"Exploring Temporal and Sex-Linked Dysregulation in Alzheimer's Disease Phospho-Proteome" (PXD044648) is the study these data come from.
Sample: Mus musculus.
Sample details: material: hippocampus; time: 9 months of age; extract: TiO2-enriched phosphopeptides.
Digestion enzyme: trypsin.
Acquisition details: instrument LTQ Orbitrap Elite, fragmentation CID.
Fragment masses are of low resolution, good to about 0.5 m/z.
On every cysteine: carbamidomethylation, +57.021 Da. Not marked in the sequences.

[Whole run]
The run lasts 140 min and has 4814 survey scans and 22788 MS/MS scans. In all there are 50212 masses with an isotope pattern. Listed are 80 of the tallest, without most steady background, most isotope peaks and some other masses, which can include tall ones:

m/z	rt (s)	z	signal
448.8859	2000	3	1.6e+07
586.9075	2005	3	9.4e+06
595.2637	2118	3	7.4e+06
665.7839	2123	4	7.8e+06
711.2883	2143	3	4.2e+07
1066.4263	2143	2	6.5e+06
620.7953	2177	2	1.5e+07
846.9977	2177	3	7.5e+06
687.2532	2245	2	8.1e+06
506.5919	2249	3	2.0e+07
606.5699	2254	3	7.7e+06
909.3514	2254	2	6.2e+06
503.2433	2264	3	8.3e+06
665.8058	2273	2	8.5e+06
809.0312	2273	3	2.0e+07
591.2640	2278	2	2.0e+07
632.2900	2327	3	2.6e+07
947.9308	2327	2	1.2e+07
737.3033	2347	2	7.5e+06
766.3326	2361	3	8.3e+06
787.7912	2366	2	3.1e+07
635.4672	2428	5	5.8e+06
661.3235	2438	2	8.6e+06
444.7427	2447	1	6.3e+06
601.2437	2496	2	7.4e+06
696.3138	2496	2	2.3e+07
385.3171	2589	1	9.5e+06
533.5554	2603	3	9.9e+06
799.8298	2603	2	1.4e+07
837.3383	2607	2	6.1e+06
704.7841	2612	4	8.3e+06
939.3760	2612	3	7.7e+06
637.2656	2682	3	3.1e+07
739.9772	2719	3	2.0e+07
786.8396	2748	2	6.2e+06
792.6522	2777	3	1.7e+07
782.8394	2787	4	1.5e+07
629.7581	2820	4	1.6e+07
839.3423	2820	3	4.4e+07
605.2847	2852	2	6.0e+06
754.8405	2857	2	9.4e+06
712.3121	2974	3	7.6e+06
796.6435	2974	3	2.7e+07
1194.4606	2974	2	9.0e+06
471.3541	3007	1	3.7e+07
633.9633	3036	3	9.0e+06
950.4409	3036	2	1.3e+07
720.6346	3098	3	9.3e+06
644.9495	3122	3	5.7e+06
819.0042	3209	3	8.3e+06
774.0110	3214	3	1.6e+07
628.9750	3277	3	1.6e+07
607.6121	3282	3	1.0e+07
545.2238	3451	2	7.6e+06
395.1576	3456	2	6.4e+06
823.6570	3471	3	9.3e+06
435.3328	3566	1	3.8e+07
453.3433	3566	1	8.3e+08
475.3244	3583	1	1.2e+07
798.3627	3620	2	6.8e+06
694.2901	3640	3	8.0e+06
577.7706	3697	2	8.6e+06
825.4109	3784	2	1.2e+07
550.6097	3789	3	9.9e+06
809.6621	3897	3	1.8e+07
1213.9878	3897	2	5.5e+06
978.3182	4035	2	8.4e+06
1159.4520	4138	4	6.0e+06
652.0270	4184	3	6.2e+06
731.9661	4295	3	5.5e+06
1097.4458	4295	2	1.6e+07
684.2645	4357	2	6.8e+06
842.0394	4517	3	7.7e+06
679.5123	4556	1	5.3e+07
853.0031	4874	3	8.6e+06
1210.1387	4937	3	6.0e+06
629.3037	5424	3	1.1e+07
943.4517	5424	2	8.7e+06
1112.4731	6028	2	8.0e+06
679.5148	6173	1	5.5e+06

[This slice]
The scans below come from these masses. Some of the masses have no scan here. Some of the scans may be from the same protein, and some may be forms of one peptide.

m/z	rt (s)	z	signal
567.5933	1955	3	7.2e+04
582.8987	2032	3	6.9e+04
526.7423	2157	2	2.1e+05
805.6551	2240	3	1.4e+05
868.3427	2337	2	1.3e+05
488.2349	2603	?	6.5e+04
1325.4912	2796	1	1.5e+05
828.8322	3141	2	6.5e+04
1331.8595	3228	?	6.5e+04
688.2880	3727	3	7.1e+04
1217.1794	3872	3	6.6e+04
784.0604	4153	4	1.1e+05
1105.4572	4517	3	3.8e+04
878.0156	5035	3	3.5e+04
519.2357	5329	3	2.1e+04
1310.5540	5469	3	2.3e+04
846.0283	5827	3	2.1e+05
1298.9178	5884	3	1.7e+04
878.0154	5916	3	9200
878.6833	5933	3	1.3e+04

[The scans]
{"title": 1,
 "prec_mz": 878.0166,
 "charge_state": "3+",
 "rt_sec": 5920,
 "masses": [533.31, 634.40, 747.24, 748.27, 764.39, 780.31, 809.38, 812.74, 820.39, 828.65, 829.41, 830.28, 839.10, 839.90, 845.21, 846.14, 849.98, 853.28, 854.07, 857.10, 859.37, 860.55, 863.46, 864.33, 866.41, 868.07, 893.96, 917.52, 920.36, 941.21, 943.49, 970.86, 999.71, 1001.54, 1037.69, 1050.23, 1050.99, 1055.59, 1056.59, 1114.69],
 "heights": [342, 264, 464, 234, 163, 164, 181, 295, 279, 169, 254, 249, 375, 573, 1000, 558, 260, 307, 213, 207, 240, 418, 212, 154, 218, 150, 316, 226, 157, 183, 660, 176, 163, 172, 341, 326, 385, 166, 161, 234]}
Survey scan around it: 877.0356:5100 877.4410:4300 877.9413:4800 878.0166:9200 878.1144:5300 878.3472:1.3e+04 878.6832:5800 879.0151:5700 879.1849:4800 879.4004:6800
Plausible peptides:
  YVEDTDGS[Phospho]S[Phospho]PEDLM[Oxidation]AVLTGAEEK - about even
  YVEDT[Phospho]DGSS[Phospho]PEDLM[Oxidation]AVLTGAEEK - less likely
  YVEDT[Phospho]DGS[Phospho]SPEDLM[Oxidation]AVLTGAEEK - less likely
The doubt is over which residue is modified.
Peak assignments (best match): b16^2 (943.49), y7 (747.24), y5 (533.31), b18^2 (1050.23), b15^2 (893.96), y6 (634.40), b20^2 (1114.69), y7 iso1 (748.27), y9 (917.52), b14-H3PO4^2 (809.38), b18-H3PO4^2 (1001.54), b7 (780.31)

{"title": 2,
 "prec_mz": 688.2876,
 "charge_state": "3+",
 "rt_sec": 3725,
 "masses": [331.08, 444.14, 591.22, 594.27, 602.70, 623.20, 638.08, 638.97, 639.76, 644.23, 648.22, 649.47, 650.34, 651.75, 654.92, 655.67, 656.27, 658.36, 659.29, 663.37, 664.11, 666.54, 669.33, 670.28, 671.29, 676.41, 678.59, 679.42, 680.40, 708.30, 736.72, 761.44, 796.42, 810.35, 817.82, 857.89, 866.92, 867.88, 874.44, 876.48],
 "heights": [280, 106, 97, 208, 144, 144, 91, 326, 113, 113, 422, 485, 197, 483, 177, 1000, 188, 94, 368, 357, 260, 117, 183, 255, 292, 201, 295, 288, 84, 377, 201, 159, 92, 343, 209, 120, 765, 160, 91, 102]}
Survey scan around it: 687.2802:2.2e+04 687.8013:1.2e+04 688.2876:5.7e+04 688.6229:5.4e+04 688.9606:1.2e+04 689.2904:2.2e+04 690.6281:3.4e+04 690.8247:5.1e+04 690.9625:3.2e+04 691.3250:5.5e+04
Plausible peptides:
  RVHS[Phospho]DS[Phospho]ETDDIGFIPSK - highly likely
Peak assignments: parent-H3PO4^3 (655.67), b14^2 (866.92), b10^2 (651.75), y6 (648.22), b11^2 (708.30), b11-H3PO4^2 (659.29), b13^2 (810.35), y3 (331.08), b14-H3PO4^2 (817.82), b9^2 (594.27), b12^2 (736.72), y7 (761.44), y4 (444.14), y8 (876.48), y5 (591.22)

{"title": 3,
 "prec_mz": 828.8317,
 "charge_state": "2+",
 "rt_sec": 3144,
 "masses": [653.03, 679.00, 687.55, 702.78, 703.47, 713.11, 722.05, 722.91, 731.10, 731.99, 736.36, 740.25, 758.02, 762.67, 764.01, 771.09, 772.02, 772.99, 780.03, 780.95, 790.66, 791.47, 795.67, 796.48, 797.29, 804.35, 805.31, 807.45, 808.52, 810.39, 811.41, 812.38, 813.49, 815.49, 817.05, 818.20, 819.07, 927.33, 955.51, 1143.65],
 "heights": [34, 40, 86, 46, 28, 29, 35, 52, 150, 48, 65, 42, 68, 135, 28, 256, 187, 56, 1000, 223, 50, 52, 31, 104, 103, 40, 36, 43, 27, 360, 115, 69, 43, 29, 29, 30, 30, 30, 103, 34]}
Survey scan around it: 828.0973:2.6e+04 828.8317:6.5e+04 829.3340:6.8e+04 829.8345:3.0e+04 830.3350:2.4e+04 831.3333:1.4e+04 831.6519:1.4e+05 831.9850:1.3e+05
Plausible peptides:
  NAS[Phospho]TS[Phospho]FQELEDKK - about even
  NAS[Phospho]T[Phospho]SFQELEDKK - less likely
  NAST[Phospho]S[Phospho]FQELEDKK - less likely
The doubt is over which residue is modified.
Peak assignments (best match): parent-H3PO4^2 (780.03), y11-H3PO4^2 (687.55), b8-H3PO4 (927.33)

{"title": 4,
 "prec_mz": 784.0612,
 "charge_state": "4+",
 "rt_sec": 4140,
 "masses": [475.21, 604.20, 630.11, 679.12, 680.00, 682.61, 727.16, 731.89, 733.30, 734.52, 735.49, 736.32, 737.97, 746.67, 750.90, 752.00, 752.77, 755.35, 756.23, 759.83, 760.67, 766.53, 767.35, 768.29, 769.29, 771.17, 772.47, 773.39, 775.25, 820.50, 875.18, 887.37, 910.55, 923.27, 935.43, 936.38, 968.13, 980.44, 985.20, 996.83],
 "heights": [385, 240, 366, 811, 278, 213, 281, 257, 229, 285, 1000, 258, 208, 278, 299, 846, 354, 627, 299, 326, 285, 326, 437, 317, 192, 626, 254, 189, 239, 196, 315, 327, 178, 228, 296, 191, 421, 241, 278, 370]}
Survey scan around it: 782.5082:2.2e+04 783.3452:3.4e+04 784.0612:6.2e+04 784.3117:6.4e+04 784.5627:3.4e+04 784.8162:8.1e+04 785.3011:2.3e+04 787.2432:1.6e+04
Plausible peptides:
  EGTQASEGYFSQSQEEEFAQS[Phospho]EEPCAK - less likely
  EGTQASEGYFS[Phospho]QSQEEEFAQSEEPCAK - less likely
  EGTQAS[Phospho]EGYFSQSQEEEFAQSEEPCAK - less likely
  EGTQASEGYFSQS[Phospho]QEEEFAQSEEPCAK - less likely
The doubt is over which residue is modified.
Peak assignments (best match): y4 (475.21), parent-H3PO4^4 (759.83), b14^2 (750.90), b17-H2O^2 (935.43), y5 (604.20), y6 (733.30), b9 (923.27)

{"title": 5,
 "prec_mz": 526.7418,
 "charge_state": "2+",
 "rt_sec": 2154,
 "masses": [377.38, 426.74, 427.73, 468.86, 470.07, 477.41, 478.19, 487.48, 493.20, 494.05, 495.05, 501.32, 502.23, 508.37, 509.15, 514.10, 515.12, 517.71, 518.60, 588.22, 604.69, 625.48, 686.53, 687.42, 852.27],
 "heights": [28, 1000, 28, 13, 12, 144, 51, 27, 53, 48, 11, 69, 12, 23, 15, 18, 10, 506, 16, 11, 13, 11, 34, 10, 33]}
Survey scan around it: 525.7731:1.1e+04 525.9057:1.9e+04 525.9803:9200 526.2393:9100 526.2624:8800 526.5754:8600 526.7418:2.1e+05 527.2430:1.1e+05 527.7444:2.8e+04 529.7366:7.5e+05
Plausible peptides:
  LSPS[Phospho]PTSQR - about even
Peak assignments: y7^2 (426.74), parent-H2O^2 (517.71), parent-H3PO4^2 (477.41), y7 (852.27)

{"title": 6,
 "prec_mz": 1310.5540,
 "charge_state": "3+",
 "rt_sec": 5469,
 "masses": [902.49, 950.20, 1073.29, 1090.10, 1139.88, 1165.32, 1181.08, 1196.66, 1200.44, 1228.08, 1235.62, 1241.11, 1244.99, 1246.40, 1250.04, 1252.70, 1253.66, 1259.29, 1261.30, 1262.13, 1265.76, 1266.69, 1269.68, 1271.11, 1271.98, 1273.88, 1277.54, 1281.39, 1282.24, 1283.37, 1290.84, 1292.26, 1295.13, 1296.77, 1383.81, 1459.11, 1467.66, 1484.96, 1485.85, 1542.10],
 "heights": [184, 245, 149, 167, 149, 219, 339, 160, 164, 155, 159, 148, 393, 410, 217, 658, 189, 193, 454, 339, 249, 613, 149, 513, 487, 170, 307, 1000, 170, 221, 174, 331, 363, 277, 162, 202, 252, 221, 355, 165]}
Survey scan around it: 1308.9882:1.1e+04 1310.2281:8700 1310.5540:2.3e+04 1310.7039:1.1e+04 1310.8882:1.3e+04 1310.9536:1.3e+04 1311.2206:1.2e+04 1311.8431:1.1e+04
Plausible peptides:
  SQEDEEEISTS[Phospho]PGVSEFVSDAFDTCSLNQEDLRK picked at isotope +1 - less likely
  S[Phospho]QEDEEEISTSPGVSEFVSDAFDTCSLNQEDLRK picked at isotope +1 - less likely
  SQEDEEEIS[Phospho]TSPGVSEFVSDAFDTCSLNQEDLRK picked at isotope +1 - less likely
  SQEDEEEIST[Phospho]SPGVSEFVSDAFDTCSLNQEDLRK picked at isotope +1 - less likely
The doubt is over which residue is modified.
Peak assignments (best match): y33^3 (1281.39), y20^2 (1181.08), parent-H3PO4^3 (1277.54), y16^2 (950.20), b23^2 (1283.37), y26^2 (1484.96), y22^2 (1259.29), y7 (902.49), y27^2 (1542.10), y18^2 (1073.29)

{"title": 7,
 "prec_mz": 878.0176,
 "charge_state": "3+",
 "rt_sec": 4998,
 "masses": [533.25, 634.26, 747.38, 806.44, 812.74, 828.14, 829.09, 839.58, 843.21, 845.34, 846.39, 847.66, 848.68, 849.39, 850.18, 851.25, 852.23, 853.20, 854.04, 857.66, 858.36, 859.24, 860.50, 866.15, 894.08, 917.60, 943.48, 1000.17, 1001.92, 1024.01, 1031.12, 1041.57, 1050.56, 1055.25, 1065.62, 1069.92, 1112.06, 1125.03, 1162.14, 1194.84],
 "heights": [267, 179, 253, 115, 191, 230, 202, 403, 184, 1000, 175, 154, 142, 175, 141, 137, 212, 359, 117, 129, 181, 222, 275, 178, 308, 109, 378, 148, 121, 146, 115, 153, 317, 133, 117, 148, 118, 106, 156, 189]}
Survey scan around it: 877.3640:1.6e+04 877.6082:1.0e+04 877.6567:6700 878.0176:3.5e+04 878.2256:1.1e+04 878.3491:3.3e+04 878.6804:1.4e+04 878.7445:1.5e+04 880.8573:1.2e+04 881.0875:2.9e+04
Plausible peptides:
  YVEDT[Phospho]DGSS[Phospho]PEDLM[Oxidation]AVLTGAEEK - about even
  YVEDTDGS[Phospho]S[Phospho]PEDLM[Oxidation]AVLTGAEEK - about even
  Y[Phospho]VEDTDGSS[Phospho]PEDLM[Oxidation]AVLTGAEEK - less likely
The doubt is over which residue is modified.
Peak assignments (best match): parent-H3PO4^3 (845.34), b16^2 (943.48), b18^2 (1050.56), b15^2 (894.08), y5 (533.25), y7 (747.38), b14^2 (858.36), y6 (634.26), b8-H3PO4 or b14-H2O^2 (849.39), b18-H2O^2 (1041.57), b17^2 (1000.17), b19-H2O^2 (1069.92), y20-H2O^2 (1112.06), b20-H3PO4^2 (1065.62), y9 (917.60)

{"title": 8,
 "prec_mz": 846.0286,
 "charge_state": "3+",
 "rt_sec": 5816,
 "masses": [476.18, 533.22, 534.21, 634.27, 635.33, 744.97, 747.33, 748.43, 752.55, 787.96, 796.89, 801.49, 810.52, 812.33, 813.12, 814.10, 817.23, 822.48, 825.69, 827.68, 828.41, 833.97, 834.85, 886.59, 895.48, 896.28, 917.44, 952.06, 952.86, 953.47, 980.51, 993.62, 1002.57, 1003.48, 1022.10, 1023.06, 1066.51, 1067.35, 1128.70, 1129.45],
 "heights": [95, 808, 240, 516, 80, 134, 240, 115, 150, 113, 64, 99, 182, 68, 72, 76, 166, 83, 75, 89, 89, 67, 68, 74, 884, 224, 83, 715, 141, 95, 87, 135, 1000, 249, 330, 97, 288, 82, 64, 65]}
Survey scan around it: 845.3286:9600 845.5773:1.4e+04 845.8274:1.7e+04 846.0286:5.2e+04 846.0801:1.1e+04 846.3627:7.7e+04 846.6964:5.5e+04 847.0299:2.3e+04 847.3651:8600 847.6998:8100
Plausible peptides:
  YVEDTDGSS[Phospho]PEDLMAVLTGAEEK - about even
  YVEDTDGS[Phospho]SPEDLMAVLTGAEEK - less likely
The doubt is over which residue is modified.
Peak assignments (best match): b18^2 (1002.57), b16^2 (895.48), y5 (533.22), b17^2 (952.06), y6 (634.27), b19-H2O^2 (1022.10), b20^2 (1066.51), y5 iso1 (534.21), y7 (747.33), b14^2 (810.52), b18-H2O^2 (993.62), b13^2 (744.97), y7 iso1 (748.43), b14-H2O^2 (801.49), b18-H3PO4^2 (953.47), y4 (476.18), y8-H2O (828.41), y9 (917.44), y6 iso1 (635.33), b16-H2O^2 (886.59), b15-H3PO4^2 (796.89)

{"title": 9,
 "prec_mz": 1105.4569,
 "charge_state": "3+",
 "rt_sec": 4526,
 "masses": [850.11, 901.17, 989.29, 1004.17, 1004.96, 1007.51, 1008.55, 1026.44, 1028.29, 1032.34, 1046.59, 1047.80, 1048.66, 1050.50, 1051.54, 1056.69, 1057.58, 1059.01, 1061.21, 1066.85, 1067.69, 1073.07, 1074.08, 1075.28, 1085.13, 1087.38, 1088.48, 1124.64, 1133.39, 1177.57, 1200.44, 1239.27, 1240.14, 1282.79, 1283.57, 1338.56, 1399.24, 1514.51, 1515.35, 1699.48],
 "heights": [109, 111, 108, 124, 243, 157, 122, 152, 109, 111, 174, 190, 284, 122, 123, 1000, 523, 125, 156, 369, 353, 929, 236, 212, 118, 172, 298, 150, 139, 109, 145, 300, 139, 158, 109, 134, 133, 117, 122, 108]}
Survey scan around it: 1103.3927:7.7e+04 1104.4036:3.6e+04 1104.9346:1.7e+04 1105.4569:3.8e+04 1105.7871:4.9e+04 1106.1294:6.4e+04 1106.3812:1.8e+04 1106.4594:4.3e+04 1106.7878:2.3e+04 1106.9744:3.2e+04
Plausible peptides:
  GYSSLDQSPDEKPLVALDTDSDDDFDM[Oxidation]S[Phospho]R - about even
  GYSSLDQSPDEKPLVALDTDS[Phospho]DDDFDM[Oxidation]SR - about even
  GYSSLDQSPDEKPLVALDT[Phospho]DSDDDFDM[Oxidation]SR - less likely
The doubt is over which residue is modified.
Peak assignments (best match): parent-H3PO4^3 (1073.07), b20^2 (1066.85), y21^2 (1239.27), b24^2 or y22^2 (1282.79), y10-H3PO4 (1200.44), y19^2 (1133.39), y11 (1399.24), y12 iso1 (1515.35), b10 (1050.50), y12 (1514.51), b10-H2O or y27^3 (1032.34), b17^2 (901.17), y14^2 (850.11)

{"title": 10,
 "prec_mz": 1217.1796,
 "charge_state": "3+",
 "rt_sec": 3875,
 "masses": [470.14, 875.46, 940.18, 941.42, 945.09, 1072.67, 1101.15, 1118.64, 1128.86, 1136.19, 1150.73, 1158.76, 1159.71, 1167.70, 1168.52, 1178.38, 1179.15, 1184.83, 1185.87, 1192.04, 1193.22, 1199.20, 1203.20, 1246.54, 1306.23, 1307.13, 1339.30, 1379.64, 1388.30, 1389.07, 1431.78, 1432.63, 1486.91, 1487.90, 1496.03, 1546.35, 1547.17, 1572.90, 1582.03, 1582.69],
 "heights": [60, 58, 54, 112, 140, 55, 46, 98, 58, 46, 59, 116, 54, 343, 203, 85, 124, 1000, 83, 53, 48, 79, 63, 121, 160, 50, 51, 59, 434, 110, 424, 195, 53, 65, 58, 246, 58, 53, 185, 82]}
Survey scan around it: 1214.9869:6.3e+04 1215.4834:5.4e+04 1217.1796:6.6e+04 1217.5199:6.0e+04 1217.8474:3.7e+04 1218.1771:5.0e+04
Plausible peptides:
  AESSAATQS[Phospho]PSVSSSSSGAEPSALGGGGGS[Phospho]PGACPALGAK - less likely
  AESS[Phospho]AATQSPSVSSSSSGAEPSALGGGGGS[Phospho]PGACPALGAK - less likely
  AES[Phospho]SAATQSPSVSSSSSGAEPSALGGGGGS[Phospho]PGACPALGAK - less likely
The doubt is over which residue is modified.
Peak assignments (best match): parent-H3PO4^3 (1184.83), b32^2 (1431.78), b30-H3PO4^2 (1306.23), b20^2 (945.09), y10 (941.42), b12-H2O (1178.38), b36-H3PO4^2 (1582.69), b24^2 (1128.86), b23^2 (1072.67)

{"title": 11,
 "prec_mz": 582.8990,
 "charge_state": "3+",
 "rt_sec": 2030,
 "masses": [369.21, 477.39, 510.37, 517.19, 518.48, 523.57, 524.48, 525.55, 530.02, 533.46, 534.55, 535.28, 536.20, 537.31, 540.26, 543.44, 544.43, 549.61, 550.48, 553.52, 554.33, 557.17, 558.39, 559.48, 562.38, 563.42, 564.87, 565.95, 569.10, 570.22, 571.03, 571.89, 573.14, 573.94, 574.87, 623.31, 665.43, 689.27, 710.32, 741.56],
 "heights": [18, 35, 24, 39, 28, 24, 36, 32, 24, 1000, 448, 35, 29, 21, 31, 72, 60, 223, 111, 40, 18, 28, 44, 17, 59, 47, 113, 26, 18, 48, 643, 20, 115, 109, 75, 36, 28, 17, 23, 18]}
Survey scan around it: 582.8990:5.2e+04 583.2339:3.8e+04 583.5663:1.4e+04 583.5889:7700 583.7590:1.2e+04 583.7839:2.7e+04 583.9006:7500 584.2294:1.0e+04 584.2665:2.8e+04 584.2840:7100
Plausible peptides:
  ASDSGPSSSSSSSSS[Phospho]PPR - more likely than not
Peak assignments: y11^2 (573.14), y5 (623.31), y13^2 (665.43), y6 (710.32)

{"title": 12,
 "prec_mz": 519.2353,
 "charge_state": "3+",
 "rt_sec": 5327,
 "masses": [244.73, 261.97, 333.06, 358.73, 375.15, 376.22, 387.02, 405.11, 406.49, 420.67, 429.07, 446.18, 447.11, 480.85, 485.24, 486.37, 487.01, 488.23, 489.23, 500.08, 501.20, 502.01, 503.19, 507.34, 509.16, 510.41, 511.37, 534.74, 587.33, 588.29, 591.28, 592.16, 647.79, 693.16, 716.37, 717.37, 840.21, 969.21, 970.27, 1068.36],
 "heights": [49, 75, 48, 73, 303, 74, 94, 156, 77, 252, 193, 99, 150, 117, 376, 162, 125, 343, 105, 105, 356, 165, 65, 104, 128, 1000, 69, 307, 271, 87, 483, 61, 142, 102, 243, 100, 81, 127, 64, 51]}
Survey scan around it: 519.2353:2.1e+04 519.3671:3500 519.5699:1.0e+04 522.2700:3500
Plausible peptides:
  DSPES[Phospho]PFEVIIDK - about even
  DS[Phospho]PESPFEVIIDK - about even
The doubt is over which residue is modified.
Peak assignments (best match): b10^2 (591.28), b8^2 (485.24), y4 (488.23), b9^2 (534.74), y3 (375.15), y5 (587.33), b7^2 (420.67), y6 (716.37), b4 (429.07), b11^2 (647.79), b8 (969.21), y8^2 (480.85), y4 iso1 (489.23), b6 (693.16), y6 iso1 (717.37), y5 iso1 (588.29), b7 (840.21), y2 (261.97), y3 iso1 (376.22), y6^2 (358.73), b9 (1068.36), y4^2 (244.73)

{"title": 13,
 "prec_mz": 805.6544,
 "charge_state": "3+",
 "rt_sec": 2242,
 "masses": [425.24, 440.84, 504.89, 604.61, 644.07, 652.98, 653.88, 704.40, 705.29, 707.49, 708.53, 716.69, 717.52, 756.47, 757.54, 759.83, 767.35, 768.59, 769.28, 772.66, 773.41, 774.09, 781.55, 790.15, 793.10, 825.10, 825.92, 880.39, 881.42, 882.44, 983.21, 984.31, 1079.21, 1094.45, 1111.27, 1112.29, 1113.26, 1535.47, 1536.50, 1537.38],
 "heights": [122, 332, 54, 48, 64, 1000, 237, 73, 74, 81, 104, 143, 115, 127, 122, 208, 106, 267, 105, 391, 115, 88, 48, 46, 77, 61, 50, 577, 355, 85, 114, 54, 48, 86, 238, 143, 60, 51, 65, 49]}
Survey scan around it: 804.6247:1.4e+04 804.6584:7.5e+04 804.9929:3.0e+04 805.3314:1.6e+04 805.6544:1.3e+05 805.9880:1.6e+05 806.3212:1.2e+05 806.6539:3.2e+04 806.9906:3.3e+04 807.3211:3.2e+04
Plausible peptides:
  SEM[Oxidation]CENSEQPQAQPET[Phospho]PTQK - highly likely
  SEM[Oxidation]CENSEQPQAQPETPT[Phospho]QK - less likely
The doubt is over which residue is modified.
Peak assignments (best match): y11^2 or b5 (652.98), y7 (880.39), y7^2 (440.84), b13^2 (768.59), b9 (1111.27), b9 iso1 (1112.29), y12^2 (716.69), b8 (983.21), b6 (767.35), b12^2 (704.40), y14^2 (825.10), b8 iso1 (984.31), y8^2 (504.89), b13 (1535.47), y13^2 (781.55), y9 (1079.21)

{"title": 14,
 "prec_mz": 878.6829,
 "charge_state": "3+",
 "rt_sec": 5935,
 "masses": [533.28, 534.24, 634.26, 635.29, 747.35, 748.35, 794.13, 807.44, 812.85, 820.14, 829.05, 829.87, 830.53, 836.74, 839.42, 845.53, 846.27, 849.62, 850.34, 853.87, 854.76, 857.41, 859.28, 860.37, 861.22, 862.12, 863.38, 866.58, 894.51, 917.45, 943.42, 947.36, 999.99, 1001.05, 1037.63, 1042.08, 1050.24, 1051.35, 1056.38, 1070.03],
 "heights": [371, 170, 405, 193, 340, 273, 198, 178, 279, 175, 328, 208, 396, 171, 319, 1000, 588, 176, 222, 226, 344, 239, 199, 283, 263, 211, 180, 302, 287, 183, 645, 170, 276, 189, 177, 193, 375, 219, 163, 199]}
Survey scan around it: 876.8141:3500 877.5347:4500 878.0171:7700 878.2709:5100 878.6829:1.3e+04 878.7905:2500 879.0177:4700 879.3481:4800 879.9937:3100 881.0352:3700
Plausible peptides:
  Y[Phospho]VEDTDGSS[Phospho]PEDLM[Oxidation]AVLTGAEEK picked at isotope +2 - less likely
  YVEDT[Phospho]DGSS[Phospho]PEDLM[Oxidation]AVLTGAEEK picked at isotope +2 - less likely
  YVEDTDGS[Phospho]S[Phospho]PEDLM[Oxidation]AVLTGAEEK picked at isotope +2 - less likely
The doubt is over which residue is modified.
Peak assignments (best match): parent-H3PO4^3 (845.53), b16^2 (943.42), y8 (846.27), y6 (634.26), b18^2 (1050.24), y5 (533.28), y7 (747.35), y17-H3PO4^2 (866.58), b7 (860.37), b17^2 (999.99), b19-H2O^2 (1070.03), y6 iso1 (635.29), y9 (917.45), b8 (947.36), y5 iso1 (534.24)

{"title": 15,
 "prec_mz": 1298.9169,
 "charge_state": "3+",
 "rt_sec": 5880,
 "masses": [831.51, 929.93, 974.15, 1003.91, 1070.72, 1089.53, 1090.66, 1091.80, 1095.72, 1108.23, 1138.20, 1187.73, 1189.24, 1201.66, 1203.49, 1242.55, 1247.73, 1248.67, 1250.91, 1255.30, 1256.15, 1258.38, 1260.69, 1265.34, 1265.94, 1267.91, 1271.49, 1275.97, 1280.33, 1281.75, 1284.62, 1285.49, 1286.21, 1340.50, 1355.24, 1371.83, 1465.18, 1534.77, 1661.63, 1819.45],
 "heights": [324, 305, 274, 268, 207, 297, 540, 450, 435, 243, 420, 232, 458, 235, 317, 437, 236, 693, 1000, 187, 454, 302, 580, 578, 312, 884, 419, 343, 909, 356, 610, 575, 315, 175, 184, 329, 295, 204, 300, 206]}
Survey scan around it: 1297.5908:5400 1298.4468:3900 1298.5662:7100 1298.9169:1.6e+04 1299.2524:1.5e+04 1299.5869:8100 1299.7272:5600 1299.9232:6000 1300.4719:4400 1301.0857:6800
Plausible peptides:
  S[Phospho]ITNSTLTSTGSSEAPVSFDGLPLEEEVMEGDGSLEK picked at isotope +1 - less likely
  SITNS[Phospho]TLTSTGSSEAPVSFDGLPLEEEVMEGDGSLEK picked at isotope +1 - less likely
  SITNSTLTS[Phospho]TGSSEAPVSFDGLPLEEEVMEGDGSLEK picked at isotope +1 - less likely
  SITNSTLTSTGSS[Phospho]EAPVSFDGLPLEEEVMEGDGSLEK picked at isotope +1 - less likely
The doubt is over which residue is modified.
Peak assignments (best match): y22^2 (1189.24), y15^2 (831.51), parent-H3PO4^3 (1265.94), y15 (1661.63), b28^2 (1465.18), y18^2 (974.15), b22-H2O^2 (1108.23)

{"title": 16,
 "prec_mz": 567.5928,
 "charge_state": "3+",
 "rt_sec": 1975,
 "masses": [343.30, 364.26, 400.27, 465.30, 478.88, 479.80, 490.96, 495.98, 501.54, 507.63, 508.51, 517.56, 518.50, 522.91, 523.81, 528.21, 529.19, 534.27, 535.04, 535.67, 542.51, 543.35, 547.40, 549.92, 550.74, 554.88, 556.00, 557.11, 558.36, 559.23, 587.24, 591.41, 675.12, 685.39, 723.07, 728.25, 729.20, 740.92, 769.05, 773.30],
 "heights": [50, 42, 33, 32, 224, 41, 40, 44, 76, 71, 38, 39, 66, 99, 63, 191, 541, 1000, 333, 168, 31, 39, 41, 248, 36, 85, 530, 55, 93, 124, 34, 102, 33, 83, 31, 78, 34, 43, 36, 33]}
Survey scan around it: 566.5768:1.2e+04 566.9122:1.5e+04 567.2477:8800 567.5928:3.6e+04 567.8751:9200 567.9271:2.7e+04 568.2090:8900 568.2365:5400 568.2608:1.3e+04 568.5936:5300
Plausible peptides:
  QSHS[Phospho]PQPSSPEPSKK - more likely than not
  QS[Phospho]HSPQPSSPEPSKK - less likely
The doubt is over which residue is modified.
Peak assignments (best match): y9^2 (478.88), y11^2 (591.41), y6 (685.39), b8^2 (465.30)

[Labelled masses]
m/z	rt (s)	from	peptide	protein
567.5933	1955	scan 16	QSHS[Phospho]PQPSSPEPSKK (site uncertain)	Jph1
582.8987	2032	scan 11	ASDSGPSSSSSSSSS[Phospho]PPR (uncertain)	Dbn1, if the peptide is right
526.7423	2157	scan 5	LSPS[Phospho]PTSQR (uncertain)	Lmna, if the peptide is right
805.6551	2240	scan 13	SEM[Oxidation]CENSEQPQAQPET[Phospho]PTQK (site uncertain)	Rtn3
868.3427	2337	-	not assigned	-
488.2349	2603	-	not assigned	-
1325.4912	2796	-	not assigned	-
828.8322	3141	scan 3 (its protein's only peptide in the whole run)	NAS[Phospho]TS[Phospho]FQELEDKK (only a guess)	Dnajc2, if the peptide is right (rests on one peptide)
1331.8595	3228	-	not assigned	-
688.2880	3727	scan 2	RVHS[Phospho]DS[Phospho]ETDDIGFIPSK	Dlg4
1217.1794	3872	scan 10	AESSAATQS[Phospho]PSVSSSSSGAEPSALGGGGGS[Phospho]PGACPALGAK (only a guess)	Rtn3, if the peptide is right
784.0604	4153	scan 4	EGTQASEGYFSQSQEEEFAQS[Phospho]EEPCAK (only a guess)	Dbn1, if the peptide is right
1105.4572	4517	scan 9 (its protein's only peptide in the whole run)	GYSSLDQSPDEKPLVALDTDSDDDFDM[Oxidation]S[Phospho]R (site uncertain)	Fam219a (rests on one peptide)
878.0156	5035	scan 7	YVEDT[Phospho]DGSS[Phospho]PEDLM[Oxidation]AVLTGAEEK (site uncertain)	Rtn3
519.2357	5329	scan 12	DSPES[Phospho]PFEVIIDK (site uncertain)	Rtn3
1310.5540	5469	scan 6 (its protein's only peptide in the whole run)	SQEDEEEISTS[Phospho]PGVSEFVSDAFDTCSLNQEDLRK picked at isotope +1 (only a guess)	Syap1, if the peptide is right (rests on one peptide)
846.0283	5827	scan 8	YVEDTDGSS[Phospho]PEDLMAVLTGAEEK (only a guess)	Rtn3, if the peptide is right
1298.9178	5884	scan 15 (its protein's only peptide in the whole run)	S[Phospho]ITNSTLTSTGSSEAPVSFDGLPLEEEVMEGDGSLEK picked at isotope +1 (only a guess)	Gramd1b, if the peptide is right (rests on one peptide)
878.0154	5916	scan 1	YVEDTDGS[Phospho]S[Phospho]PEDLM[Oxidation]AVLTGAEEK (site uncertain)	Rtn3
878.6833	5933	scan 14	Y[Phospho]VEDTDGSS[Phospho]PEDLM[Oxidation]AVLTGAEEK picked at isotope +2 (site uncertain)	Rtn3

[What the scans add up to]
- Scans 1, 7, 12, 13 and 14: 3 peptides of Reticulon-3 (Rtn3, Q9ES97). These scans cover residues 229-241, 509-528 and 589-611 of its 964 residues. Scans 8 and 10 may belong here too.